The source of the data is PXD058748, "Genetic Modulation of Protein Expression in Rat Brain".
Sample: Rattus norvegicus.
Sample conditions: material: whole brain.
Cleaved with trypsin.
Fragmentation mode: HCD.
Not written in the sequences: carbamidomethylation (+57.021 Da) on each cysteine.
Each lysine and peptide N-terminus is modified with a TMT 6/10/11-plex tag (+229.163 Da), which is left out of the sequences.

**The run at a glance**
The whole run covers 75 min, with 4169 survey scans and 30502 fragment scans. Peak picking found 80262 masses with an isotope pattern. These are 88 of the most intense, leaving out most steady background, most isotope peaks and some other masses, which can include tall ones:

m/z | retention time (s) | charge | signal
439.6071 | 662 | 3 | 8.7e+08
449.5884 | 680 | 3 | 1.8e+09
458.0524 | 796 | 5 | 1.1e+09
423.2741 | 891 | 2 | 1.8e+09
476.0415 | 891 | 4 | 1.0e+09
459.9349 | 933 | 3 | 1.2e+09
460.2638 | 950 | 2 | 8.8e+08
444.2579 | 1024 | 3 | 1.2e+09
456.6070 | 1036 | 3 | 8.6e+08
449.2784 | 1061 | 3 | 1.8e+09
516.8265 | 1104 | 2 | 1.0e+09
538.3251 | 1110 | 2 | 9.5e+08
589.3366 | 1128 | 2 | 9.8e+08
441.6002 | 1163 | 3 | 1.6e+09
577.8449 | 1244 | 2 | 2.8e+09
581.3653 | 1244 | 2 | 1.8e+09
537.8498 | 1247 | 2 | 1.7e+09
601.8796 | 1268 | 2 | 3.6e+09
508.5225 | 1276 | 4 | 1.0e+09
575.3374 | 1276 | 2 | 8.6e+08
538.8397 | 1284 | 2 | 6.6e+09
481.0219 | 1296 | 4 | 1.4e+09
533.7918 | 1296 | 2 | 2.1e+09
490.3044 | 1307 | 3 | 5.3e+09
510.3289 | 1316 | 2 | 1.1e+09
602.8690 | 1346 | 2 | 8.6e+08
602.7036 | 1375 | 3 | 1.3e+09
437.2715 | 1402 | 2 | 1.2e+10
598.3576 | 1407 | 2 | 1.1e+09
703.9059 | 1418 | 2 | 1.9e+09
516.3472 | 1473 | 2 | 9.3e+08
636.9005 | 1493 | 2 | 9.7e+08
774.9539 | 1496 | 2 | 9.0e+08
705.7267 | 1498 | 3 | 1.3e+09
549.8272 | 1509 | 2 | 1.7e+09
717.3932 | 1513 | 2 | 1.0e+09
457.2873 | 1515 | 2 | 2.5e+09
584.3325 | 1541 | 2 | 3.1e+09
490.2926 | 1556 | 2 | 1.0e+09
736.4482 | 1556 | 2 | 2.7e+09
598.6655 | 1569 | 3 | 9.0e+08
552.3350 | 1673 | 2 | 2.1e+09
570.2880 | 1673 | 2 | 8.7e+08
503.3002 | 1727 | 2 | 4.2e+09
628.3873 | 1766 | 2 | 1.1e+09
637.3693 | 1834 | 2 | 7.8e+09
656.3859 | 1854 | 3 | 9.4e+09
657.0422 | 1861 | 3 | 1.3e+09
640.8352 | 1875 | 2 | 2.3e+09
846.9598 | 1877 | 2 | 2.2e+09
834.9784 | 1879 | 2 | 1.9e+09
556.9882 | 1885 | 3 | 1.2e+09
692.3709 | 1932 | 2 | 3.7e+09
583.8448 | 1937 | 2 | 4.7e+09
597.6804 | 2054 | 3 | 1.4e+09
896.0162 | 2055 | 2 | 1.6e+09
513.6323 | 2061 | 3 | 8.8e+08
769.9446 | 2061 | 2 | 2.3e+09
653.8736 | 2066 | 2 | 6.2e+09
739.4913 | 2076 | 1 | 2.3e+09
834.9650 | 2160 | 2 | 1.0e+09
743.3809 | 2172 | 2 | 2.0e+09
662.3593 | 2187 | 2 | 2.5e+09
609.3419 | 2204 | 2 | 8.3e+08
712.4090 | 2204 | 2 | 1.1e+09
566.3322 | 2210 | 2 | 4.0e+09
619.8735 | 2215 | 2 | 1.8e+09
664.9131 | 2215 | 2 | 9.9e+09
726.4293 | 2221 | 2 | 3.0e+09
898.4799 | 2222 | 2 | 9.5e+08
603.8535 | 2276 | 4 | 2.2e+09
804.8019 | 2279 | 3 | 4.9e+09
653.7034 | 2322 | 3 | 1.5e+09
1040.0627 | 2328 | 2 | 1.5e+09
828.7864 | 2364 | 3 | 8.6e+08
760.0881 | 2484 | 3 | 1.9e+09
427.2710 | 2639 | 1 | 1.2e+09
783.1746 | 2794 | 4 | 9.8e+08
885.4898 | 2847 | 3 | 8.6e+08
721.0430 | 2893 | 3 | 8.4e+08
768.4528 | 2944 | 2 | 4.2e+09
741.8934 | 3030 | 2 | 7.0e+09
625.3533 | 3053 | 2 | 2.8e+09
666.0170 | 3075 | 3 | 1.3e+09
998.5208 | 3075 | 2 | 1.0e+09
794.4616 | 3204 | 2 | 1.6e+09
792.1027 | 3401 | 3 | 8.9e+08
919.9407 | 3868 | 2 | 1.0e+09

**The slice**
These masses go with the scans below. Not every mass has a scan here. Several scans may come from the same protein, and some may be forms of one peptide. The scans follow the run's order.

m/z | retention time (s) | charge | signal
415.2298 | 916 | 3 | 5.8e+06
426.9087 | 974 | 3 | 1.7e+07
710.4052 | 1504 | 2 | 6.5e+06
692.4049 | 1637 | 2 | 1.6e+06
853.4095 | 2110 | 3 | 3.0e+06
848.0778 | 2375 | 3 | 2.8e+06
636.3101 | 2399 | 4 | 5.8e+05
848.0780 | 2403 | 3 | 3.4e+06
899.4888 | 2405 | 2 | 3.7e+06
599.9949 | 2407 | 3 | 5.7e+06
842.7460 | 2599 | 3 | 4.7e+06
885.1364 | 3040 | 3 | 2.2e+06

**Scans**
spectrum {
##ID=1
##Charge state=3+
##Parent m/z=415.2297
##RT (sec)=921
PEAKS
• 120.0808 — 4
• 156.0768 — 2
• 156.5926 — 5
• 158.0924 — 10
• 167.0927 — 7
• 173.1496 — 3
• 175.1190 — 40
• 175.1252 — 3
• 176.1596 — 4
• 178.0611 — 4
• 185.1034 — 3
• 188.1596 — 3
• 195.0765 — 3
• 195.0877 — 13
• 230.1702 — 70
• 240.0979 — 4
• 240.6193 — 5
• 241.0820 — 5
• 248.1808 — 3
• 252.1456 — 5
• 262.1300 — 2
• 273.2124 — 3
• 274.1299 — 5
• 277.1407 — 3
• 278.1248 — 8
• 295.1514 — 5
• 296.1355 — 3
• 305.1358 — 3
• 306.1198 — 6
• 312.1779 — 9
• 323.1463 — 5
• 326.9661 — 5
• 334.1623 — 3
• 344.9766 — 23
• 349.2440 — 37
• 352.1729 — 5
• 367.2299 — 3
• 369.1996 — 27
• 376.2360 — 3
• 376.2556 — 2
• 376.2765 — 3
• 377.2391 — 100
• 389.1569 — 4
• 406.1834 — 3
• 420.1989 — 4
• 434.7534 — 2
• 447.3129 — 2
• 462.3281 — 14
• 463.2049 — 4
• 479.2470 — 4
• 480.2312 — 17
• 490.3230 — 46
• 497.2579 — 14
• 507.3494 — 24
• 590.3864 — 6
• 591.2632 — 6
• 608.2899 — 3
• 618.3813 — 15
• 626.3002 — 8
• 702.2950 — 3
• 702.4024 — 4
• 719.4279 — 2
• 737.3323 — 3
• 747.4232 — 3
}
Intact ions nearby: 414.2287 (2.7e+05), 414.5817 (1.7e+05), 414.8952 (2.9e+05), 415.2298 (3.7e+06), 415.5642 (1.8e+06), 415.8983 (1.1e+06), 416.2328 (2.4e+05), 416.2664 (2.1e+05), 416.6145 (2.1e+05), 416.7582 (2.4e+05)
Assigned peaks:
immonium F 120.0808
y2++ 156.5926
y1-NH3 158.0924
int GH-CO 167.0927
y1 175.1190
y3++ 185.1034
int GH 195.0877
whole tag 230.1702
y4-NH3++ 240.6193
y2-NH3 295.1514
y2 312.1779
int QGH 323.1463
a1 349.2440
y3-NH3 352.1729
y3 369.1996
b1 377.2391
a2 462.3281
y4-H2O 479.2470
y4-NH3 480.2312
b2 490.3230
y4 497.2579
a3 590.3864
y5-H2O 608.2899
b3 618.3813
y5 626.3002
a4 719.4279
y6-NH3 737.3323
b4 747.4232
Rank 1: FLQEQGHR - 0.99

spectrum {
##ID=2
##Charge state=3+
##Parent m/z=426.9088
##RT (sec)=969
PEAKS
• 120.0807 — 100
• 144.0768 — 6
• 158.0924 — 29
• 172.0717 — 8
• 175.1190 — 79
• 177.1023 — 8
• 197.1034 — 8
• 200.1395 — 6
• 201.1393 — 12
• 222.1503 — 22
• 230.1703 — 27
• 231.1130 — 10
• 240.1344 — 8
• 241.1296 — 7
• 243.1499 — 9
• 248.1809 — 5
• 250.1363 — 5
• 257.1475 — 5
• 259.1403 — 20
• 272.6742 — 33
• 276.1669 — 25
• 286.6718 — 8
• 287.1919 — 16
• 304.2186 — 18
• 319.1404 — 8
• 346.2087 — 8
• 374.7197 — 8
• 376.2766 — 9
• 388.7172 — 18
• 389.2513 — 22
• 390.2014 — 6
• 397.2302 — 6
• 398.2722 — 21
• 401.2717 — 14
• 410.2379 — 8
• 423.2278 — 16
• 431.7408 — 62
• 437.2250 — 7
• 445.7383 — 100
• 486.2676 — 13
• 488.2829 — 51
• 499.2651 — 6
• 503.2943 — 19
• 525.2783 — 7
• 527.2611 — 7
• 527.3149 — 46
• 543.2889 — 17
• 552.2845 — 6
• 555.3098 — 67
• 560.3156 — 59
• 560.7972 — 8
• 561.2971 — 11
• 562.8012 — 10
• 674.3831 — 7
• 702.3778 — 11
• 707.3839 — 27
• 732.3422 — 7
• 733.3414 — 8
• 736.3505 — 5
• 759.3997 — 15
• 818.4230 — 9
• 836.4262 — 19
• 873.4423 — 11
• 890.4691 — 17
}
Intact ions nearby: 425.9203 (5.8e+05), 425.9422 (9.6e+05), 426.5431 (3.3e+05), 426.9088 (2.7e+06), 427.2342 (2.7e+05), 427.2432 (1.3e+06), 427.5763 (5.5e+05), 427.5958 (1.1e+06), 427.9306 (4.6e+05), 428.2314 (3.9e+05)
Assigned peaks:
immonium F 120.0807
int GN-CO 144.0768
y1-NH3 158.0924
int GN 172.0717
y1 175.1190
b2++ 222.1503
whole tag 230.1703
y2-NH3 259.1403
y2 276.1669
b3++ 286.6718
b1 287.1919
int FGN 319.1404
b5++ 388.7172
y3 389.2513
b6-NH3++ 437.2250
b6++ 445.7383
y4-NH3 486.2676
y4 503.2943
y5-NH3 543.2889
b3-NH3 555.3098
y5 560.3156
b4-NH3 702.3778
y6 707.3839
b5-NH3 759.3997
y7-H2O 818.4230
y7 836.4262
b6-NH3 873.4423
b6 890.4691
Rank 1: GREFGNLTR - 0.99

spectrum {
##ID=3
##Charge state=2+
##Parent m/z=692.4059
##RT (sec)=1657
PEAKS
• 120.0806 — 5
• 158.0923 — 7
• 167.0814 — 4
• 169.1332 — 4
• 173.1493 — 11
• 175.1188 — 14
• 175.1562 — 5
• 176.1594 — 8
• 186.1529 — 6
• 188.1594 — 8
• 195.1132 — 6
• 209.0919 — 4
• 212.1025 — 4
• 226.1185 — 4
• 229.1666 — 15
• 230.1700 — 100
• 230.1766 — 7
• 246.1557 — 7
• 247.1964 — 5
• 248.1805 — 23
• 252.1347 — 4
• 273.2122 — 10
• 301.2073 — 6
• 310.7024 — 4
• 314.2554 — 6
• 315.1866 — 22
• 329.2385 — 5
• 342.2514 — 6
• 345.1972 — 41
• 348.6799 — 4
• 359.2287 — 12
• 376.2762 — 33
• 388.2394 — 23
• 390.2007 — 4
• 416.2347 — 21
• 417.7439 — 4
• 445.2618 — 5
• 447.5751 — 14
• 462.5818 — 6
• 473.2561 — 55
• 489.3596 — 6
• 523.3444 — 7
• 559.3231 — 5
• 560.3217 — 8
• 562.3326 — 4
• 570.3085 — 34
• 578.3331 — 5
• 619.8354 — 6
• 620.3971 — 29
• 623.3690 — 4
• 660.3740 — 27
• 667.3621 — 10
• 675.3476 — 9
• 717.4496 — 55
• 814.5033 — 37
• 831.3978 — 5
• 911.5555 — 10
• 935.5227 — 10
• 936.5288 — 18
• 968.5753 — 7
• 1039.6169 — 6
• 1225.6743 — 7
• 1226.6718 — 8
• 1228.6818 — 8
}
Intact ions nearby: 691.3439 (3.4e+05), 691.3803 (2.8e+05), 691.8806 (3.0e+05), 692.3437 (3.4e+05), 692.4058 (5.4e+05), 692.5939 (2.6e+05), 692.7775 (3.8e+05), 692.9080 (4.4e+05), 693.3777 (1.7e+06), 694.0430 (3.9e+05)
Assigned peaks:
immonium F 120.0806
int PP 195.1132
int AGP 226.1185
whole tag 230.1700
int GPP 252.1347
b1 345.1972
y4++ 359.2287
y1 376.2762
a2 388.2394
b2 416.2347
a3 445.2618
b3 473.2561
y2 523.3444
b4 570.3085
y3 620.3971
b5 667.3621
y4 717.4496
y5 814.5033
y6 911.5555
y7 968.5753
y8 1039.6169
Rank 1: DAGPPPPFK - 0.99

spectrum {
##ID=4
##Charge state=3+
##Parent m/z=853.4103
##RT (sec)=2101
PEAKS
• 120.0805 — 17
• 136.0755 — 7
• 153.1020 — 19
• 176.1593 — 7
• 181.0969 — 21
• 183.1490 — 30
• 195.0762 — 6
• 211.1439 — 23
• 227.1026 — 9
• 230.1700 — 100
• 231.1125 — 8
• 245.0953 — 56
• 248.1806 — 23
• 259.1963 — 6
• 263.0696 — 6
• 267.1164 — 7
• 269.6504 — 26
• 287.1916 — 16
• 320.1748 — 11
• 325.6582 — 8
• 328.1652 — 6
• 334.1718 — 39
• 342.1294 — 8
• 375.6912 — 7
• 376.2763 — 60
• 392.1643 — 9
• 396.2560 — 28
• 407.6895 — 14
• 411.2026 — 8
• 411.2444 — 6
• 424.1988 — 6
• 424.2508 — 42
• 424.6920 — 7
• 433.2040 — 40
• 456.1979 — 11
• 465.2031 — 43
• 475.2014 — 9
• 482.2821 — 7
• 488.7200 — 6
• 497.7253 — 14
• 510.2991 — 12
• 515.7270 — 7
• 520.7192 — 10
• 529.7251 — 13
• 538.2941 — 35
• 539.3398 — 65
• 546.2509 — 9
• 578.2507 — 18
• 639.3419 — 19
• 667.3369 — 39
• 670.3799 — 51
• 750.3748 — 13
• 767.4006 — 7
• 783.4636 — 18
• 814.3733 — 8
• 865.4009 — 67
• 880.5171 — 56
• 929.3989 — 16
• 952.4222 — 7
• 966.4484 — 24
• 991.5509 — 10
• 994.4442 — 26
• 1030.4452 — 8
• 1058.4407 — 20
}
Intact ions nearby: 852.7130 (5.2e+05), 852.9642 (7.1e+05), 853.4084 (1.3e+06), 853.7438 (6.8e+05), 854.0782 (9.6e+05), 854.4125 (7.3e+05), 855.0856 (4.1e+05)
Assigned peaks:
immonium F 120.0805
immonium Y 136.0755
int PL-CO 183.1490
int PL 211.1439
int EP 227.1026
whole tag 230.1700
int PM(+15.99) 245.0953
a1 259.1963
int M(+15.99)D 263.0696
b3++ 269.6504
b1 287.1916
b4-NH3++ 325.6582
b4++ 334.1718
int DEP 342.1294
y1 376.2763
int PM(+15.99)F 392.1643
a2 396.2560
b5++ 407.6895
b2 424.2508
b6-H2O++ 456.1979
b6++ 465.2031
a3 510.2991
b7-H2O++ 520.7192
b7++ 529.7251
b3 538.2941
y2 539.3398
b8++ 578.2507
a4 639.3419
b4 667.3369
y3 670.3799
b5-CH4SO 750.3748
y4 783.4636
b5 814.3733
b6-CH4SO 865.4009
y5 880.5171
b6 929.3989
y6-NH3 991.5509
b7-CH4SO 994.4442
a7 1030.4452
b7 1058.4407
Rank 1: GHNEM(+15.99)DEPM(+15.99)FTQPLMYK - 0.99

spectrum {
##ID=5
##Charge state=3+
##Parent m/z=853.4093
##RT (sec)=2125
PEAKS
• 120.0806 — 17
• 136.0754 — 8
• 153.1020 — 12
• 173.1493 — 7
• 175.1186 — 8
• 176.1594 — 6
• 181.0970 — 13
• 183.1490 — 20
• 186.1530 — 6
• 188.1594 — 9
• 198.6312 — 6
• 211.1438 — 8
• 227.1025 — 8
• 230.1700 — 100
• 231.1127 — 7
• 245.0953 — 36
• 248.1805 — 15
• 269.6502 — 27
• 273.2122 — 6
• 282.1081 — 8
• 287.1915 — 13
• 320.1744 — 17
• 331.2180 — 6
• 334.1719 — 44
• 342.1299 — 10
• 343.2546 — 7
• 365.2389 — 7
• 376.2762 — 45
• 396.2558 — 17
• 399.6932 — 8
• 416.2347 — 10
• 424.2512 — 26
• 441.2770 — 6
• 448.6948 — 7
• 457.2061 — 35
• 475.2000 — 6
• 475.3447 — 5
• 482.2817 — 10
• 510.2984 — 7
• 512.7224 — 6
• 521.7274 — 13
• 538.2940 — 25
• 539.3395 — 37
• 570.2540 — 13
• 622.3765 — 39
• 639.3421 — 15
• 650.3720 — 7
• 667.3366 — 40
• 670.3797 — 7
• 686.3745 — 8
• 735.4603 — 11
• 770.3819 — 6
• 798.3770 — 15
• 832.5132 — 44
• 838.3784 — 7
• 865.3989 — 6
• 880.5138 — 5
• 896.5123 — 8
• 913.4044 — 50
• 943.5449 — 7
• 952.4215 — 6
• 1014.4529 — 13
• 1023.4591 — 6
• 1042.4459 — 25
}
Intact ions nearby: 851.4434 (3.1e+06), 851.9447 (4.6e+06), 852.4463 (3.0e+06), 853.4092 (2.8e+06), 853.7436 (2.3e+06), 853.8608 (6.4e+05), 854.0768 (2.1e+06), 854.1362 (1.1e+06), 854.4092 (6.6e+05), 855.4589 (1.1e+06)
The same precursor as scan 4 and at about the same time. A modification may sit on another residue here, which would move the fragments between the two sites. Shared peaks include that scan's b1, b2, b3, b3++, b4, b4++, y1 and y2.
Assigned peaks:
immonium F 120.0806
immonium Y 136.0754
int PL-CO 183.1490
int PL 211.1438
int EP 227.1025
whole tag 230.1700
int PM(+15.99) 245.0953
b3++ 269.6502
b1 287.1915
b4++ 334.1719
int DEP 342.1299
y1 376.2762
a2 396.2558
b5++ 399.6932
b2 424.2512
b6-NH3++ 448.6948
b6++ 457.2061
a3 510.2984
b7-H2O++ 512.7224
b7++ 521.7274
b3 538.2940
y2 539.3395
b8++ 570.2540
y3-CH4SO 622.3765
a4 639.3421
b4 667.3366
y3 686.3745
y4-CH4SO 735.4603
a5 770.3819
b5 798.3770
y5-CH4SO 832.5132
y5 896.5123
b6 913.4044
a7 1014.4529
b7 1042.4459
Rank 1: GHNEMDEPM(+15.99)FTQPLM(+15.99)YK - 0.99

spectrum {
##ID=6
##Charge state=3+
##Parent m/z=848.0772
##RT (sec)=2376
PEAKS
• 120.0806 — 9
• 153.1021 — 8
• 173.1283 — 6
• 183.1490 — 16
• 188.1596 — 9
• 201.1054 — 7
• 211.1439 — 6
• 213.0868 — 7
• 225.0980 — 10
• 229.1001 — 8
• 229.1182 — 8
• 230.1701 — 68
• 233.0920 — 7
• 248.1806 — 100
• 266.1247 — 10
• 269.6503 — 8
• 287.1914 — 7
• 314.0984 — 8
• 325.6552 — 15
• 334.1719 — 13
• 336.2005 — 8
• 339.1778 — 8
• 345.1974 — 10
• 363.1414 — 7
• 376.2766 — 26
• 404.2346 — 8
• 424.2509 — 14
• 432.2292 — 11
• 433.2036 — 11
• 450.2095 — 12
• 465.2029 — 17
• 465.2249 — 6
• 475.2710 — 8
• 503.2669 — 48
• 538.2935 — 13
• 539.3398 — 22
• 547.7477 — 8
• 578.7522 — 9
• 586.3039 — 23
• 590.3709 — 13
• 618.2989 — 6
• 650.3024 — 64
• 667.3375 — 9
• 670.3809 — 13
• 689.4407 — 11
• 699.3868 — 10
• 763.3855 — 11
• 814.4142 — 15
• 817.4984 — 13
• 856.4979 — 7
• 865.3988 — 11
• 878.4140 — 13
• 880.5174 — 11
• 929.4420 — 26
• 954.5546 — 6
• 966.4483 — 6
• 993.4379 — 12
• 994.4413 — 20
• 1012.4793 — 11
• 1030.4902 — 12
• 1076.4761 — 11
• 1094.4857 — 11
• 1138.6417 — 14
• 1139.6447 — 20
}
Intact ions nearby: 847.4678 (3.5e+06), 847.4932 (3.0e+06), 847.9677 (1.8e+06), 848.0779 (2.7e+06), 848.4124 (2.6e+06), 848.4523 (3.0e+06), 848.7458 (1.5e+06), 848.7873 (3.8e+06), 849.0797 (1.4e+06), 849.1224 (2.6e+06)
Compared with scan 5, the neutral mass is about 16.00 Da lighter. The peaks in common include that scan's b1, b2, b3, b3++, b4, b4++, y1 and y2. Moved by the same mass: that scan's y3 to 670.3809, y5 to 880.5174.
Assigned peaks:
immonium F 120.0806
whole tag 230.1701
b3++ 269.6503
b1 287.1914
b4-NH3++ 325.6552
b4++ 334.1719
y1 376.2766
b2 424.2509
b6++ 465.2029
b3 538.2935
y2 539.3398
b4 667.3375
y3 670.3809
b6-CH4SO 865.3988
y5 880.5174
y13-H2O++ 929.4420
b15-H2O++ 993.4379
b7-CH4SO 994.4413
Rank 1: GHNEM(+15.99)DEPMFTQPLMYK - 0.95; alternatively GHNEMDEPM(+15.99)FTQPLMYK - 0.05
These differ only in where the modification sits.

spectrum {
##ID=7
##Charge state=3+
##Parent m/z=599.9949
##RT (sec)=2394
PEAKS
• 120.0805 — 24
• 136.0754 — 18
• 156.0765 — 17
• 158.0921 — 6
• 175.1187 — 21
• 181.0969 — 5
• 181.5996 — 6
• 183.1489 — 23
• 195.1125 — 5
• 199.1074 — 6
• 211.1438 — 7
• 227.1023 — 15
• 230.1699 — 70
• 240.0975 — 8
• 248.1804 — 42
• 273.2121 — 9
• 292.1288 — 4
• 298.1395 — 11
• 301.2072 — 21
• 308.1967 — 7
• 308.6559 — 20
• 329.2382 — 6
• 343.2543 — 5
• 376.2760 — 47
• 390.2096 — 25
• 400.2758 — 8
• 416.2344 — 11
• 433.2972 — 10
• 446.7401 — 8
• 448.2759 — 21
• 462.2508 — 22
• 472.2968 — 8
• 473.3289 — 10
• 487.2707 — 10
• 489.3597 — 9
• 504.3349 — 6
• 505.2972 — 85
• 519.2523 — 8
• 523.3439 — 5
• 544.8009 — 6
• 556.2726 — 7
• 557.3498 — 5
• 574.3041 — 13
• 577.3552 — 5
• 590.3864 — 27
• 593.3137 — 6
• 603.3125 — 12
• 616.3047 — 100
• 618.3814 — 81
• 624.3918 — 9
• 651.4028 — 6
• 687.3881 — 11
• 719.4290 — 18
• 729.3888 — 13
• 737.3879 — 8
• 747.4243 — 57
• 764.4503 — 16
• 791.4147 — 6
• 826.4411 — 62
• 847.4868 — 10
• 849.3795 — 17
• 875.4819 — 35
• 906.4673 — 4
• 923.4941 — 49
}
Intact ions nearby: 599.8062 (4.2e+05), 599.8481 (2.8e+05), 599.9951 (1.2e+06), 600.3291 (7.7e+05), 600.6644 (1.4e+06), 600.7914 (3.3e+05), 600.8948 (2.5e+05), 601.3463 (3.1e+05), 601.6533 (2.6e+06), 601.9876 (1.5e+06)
Assigned peaks:
immonium F 120.0805
y1-NH3 158.0921
y1 175.1187
int PL-CO 183.1489
int PP 195.1125
int PE-CO 199.1074
int PL 211.1438
int PE 227.1023
whole tag 230.1699
a1 273.2121
int PEA 298.1395
b1 301.2072
int PPL 308.1967
y6++ 308.6559
y4 390.2096
b2 448.2759
y9++ 462.2508
b3 505.2972
y5 519.2523
a4 590.3864
y6 616.3047
b4 618.3814
a5 719.4290
y7 729.3888
b5 747.4243
y8 826.4411
a6 847.4868
b6 875.4819
y9-NH3 906.4673
y9 923.4941
Rank 1: AFGLEQPPLPEASGR - 0.99

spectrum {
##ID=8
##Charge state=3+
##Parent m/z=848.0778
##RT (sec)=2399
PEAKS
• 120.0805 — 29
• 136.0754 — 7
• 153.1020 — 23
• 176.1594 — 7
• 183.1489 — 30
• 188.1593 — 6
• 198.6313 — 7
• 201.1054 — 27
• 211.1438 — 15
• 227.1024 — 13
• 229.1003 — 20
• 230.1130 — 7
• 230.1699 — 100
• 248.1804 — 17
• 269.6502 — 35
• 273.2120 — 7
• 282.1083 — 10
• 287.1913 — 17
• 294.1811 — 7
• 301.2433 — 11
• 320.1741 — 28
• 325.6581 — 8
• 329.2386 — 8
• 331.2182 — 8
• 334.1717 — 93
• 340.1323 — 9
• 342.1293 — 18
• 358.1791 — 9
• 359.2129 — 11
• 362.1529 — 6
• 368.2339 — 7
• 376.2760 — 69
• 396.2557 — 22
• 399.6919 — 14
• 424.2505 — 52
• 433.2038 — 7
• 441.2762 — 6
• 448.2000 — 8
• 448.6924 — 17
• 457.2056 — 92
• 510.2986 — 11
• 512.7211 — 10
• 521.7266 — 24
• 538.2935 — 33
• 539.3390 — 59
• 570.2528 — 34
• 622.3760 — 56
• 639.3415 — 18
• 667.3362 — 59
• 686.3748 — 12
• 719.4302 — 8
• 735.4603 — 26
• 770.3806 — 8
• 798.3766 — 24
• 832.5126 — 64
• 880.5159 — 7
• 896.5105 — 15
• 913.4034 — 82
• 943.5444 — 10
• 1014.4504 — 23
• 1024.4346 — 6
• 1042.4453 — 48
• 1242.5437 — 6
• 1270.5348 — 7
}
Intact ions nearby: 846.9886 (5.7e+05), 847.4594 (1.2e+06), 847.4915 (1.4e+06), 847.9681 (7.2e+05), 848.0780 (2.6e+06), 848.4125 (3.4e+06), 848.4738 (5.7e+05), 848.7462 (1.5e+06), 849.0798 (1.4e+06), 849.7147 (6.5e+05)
The same precursor as scan 6 and at about the same time. A modification may sit on another residue here, which would move the fragments between the two sites. Shared peaks include that scan's b1, b2, b3, b3++, b4, b4++, y1 and y2.
Assigned peaks:
immonium F 120.0805
immonium Y 136.0754
int PL-CO 183.1489
int PM-CO 201.1054
int PL 211.1438
int EP 227.1024
int PM 229.1003
int TQ 230.1130
whole tag 230.1699
b3++ 269.6502
b1 287.1913
b4-NH3++ 325.6581
b4++ 334.1717
int DEP 342.1293
int PLM(+15.99) 358.1791
y1 376.2760
a2 396.2557
b5++ 399.6919
b2 424.2505
b6-H2O++ 448.2000
b6-NH3++ 448.6924
b6++ 457.2056
a3 510.2986
b7-H2O++ 512.7211
b7++ 521.7266
b3 538.2935
y2 539.3390
b8++ 570.2528
y3-CH4SO 622.3760
a4 639.3415
b4 667.3362
y3 686.3748
y4-CH4SO 735.4603
a5 770.3806
b5 798.3766
y5-CH4SO 832.5126
y5 896.5105
b6 913.4034
a7 1014.4504
b7-H2O 1024.4346
b7 1042.4453
a9 1242.5437
b9 1270.5348
Rank 1: GHNEMDEPMFTQPLM(+15.99)YK - 0.99

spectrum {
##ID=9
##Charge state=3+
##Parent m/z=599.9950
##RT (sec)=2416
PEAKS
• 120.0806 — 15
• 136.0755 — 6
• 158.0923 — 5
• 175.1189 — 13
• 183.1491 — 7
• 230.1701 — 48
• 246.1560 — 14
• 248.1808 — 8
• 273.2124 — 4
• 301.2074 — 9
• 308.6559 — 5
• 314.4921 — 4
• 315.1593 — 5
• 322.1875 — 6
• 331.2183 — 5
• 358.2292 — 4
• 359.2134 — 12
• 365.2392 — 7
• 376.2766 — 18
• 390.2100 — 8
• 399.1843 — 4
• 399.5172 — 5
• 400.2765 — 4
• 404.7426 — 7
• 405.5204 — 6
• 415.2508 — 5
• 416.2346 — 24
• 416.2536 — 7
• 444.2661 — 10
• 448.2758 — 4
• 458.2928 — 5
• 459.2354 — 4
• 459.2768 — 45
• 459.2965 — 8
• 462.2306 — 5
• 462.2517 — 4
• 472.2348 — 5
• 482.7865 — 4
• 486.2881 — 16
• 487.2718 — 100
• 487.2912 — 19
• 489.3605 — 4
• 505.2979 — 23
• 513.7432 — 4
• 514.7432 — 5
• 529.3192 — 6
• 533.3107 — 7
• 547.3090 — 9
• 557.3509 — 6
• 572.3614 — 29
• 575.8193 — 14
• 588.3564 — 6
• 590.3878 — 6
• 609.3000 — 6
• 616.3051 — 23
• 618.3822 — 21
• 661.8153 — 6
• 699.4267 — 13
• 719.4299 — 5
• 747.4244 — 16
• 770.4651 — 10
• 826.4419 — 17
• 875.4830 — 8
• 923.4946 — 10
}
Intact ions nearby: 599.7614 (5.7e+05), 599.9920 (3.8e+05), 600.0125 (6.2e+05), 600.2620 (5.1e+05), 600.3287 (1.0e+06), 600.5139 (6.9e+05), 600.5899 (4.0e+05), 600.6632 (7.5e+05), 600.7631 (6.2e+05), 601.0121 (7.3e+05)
The same precursor as scan 7 and at about the same time. Recurring here: scan 7's b6, y1, y4, y6, y6++, y8, y9 and y9++.
Assigned peaks:
immonium F 120.0806
y1-NH3 158.0923
y1 175.1189
whole tag 230.1701
a1 273.2124
b1 301.2074
y6++ 308.6559
y4 390.2100
b2 448.2758
y9++ 462.2517
b3-H2O 487.2912
b3 505.2979
a4 590.3878
y6 616.3051
b4 618.3822
a5 719.4299
b5 747.4244
y8 826.4419
b6 875.4830
y9 923.4946
Rank 1: AFGLEQPPLPEASGR - 0.99

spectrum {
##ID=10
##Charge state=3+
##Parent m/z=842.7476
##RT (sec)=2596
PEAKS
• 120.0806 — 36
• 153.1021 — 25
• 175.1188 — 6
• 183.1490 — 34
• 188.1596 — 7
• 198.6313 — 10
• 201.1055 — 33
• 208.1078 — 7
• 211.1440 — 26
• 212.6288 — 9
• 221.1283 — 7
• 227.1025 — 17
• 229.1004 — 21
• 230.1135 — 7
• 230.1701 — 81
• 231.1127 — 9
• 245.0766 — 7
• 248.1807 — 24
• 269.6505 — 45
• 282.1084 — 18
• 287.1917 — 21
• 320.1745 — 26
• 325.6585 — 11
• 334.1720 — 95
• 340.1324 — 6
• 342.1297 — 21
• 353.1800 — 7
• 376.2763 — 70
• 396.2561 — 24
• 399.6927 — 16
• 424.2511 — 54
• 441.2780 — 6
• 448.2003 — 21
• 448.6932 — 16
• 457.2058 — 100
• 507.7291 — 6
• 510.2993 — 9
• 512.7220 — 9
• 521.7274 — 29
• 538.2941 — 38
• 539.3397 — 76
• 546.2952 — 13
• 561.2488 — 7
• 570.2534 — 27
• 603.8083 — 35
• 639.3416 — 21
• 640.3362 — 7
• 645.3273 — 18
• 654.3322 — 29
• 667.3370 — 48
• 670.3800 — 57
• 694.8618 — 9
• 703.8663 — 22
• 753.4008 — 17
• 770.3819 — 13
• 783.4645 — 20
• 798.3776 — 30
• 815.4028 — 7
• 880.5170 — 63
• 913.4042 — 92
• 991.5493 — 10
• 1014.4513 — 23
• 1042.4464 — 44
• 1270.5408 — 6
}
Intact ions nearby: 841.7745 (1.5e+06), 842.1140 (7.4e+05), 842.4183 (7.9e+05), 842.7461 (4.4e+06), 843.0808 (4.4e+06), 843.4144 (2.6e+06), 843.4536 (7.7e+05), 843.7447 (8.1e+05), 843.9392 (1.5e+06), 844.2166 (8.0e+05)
Relative to scan 6, the neutral mass is about 15.99 Da lighter. Recurring here: that scan's b3, b3++, b4, b4++, y1, y2, y3 and y5. Moved by the same mass, divided by the ion's charge: that scan's b6++ to 457.2058.
Assigned peaks:
immonium F 120.0806
int PL-CO 183.1490
int PM-CO 201.1055
int PL 211.1440
b2++ 212.6288
int EP 227.1025
int PM 229.1004
int TQ 230.1135
whole tag 230.1701
int DE 245.0766
b3++ 269.6505
b1 287.1917
b4-NH3++ 325.6585
b4++ 334.1720
int DEP 342.1297
y1 376.2763
a2 396.2561
b5++ 399.6927
b2 424.2511
b6-H2O++ 448.2003
b6-NH3++ 448.6932
b6++ 457.2058
a3 510.2993
b7-H2O++ 512.7220
b7++ 521.7274
b3 538.2941
y2 539.3397
b8-H2O++ 561.2488
b8++ 570.2534
a4 639.3416
b4 667.3370
y3 670.3800
a5 770.3819
y4 783.4645
b5 798.3776
y5 880.5170
b6 913.4042
y6-NH3 991.5493
a7 1014.4513
b7 1042.4464
b9 1270.5408
Rank 1: GHNEMDEPMFTQPLMYK - 0.99

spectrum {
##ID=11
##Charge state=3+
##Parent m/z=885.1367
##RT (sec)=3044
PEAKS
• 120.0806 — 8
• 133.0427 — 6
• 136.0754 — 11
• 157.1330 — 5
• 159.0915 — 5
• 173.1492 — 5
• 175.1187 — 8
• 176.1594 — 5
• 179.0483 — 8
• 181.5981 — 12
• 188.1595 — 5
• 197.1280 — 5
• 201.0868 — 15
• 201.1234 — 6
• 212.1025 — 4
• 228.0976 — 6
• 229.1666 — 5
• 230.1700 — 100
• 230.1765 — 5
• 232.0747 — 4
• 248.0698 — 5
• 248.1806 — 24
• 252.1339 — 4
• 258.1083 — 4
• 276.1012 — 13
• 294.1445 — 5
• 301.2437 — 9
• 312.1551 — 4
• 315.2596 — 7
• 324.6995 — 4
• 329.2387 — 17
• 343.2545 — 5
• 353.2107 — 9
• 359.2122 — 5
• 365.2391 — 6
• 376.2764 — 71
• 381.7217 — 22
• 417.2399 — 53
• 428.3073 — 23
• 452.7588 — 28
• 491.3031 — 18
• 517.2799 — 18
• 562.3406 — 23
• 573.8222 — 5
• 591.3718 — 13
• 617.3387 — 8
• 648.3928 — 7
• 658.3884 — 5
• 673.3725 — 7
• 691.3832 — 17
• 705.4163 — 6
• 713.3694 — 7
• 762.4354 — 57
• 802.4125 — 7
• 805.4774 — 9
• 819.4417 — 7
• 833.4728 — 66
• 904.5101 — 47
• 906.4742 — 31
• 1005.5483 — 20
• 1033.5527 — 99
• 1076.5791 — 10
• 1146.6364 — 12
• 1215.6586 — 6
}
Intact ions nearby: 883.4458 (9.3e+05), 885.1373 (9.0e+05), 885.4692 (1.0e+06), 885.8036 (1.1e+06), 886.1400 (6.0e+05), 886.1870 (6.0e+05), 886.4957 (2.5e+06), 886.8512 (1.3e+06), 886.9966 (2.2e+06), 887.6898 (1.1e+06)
Assigned peaks:
immonium C(cam) 133.0427
immonium Y 136.0754
int AE 201.0868
int IS 201.1234
whole tag 230.1700
int CA 232.0747
int SC 248.0698
int QE 258.1083
a1 301.2437
b1 329.2387
y1 376.2764
b2 428.3073
y2 491.3031
y3 562.3406
b3 591.3718
b4 648.3928
y4-H2O 673.3725
y4 691.3832
b5 705.4163
b6 762.4354
y5-NH3 802.4125
a7 805.4774
y5 819.4417
b7 833.4728
b8 904.5101
y6 906.4742
y7 1005.5483
b9 1033.5527
y8 1076.5791
b10 1146.6364
b11-H2O 1215.6586
Rank 1: VVYGGGAAEISCALAVSQEADK - 0.99

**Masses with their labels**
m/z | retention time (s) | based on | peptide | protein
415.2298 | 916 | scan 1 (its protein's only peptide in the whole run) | FLQEQGHR | C8g (rests on one peptide)
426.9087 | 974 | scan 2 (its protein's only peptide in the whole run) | GREFGNLTR | Uqcrq (rests on one peptide)
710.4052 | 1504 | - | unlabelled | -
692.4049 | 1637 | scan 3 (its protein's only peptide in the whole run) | DAGPPPPFK | Sema4g (rests on one peptide)
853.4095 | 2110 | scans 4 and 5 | GHNEM(+15.99)DEPM(+15.99)FTQPLMYK | Ogdh (or a close relative)
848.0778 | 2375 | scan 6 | GHNEM(+15.99)DEPMFTQPLMYK (site uncertain) | Ogdh (or a close relative)
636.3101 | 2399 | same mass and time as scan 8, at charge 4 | GHNEMDEPMFTQPLM(+15.99)YK | Ogdh (or a close relative)
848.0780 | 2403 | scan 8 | GHNEMDEPMFTQPLM(+15.99)YK | Ogdh (or a close relative)
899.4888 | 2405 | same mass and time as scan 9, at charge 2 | AFGLEQPPLPEASGR | Nsmf
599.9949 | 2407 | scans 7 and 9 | AFGLEQPPLPEASGR | Nsmf
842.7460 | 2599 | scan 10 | GHNEMDEPMFTQPLMYK | Ogdh (or a close relative)
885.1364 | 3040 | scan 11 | VVYGGGAAEISCALAVSQEADK | Cct5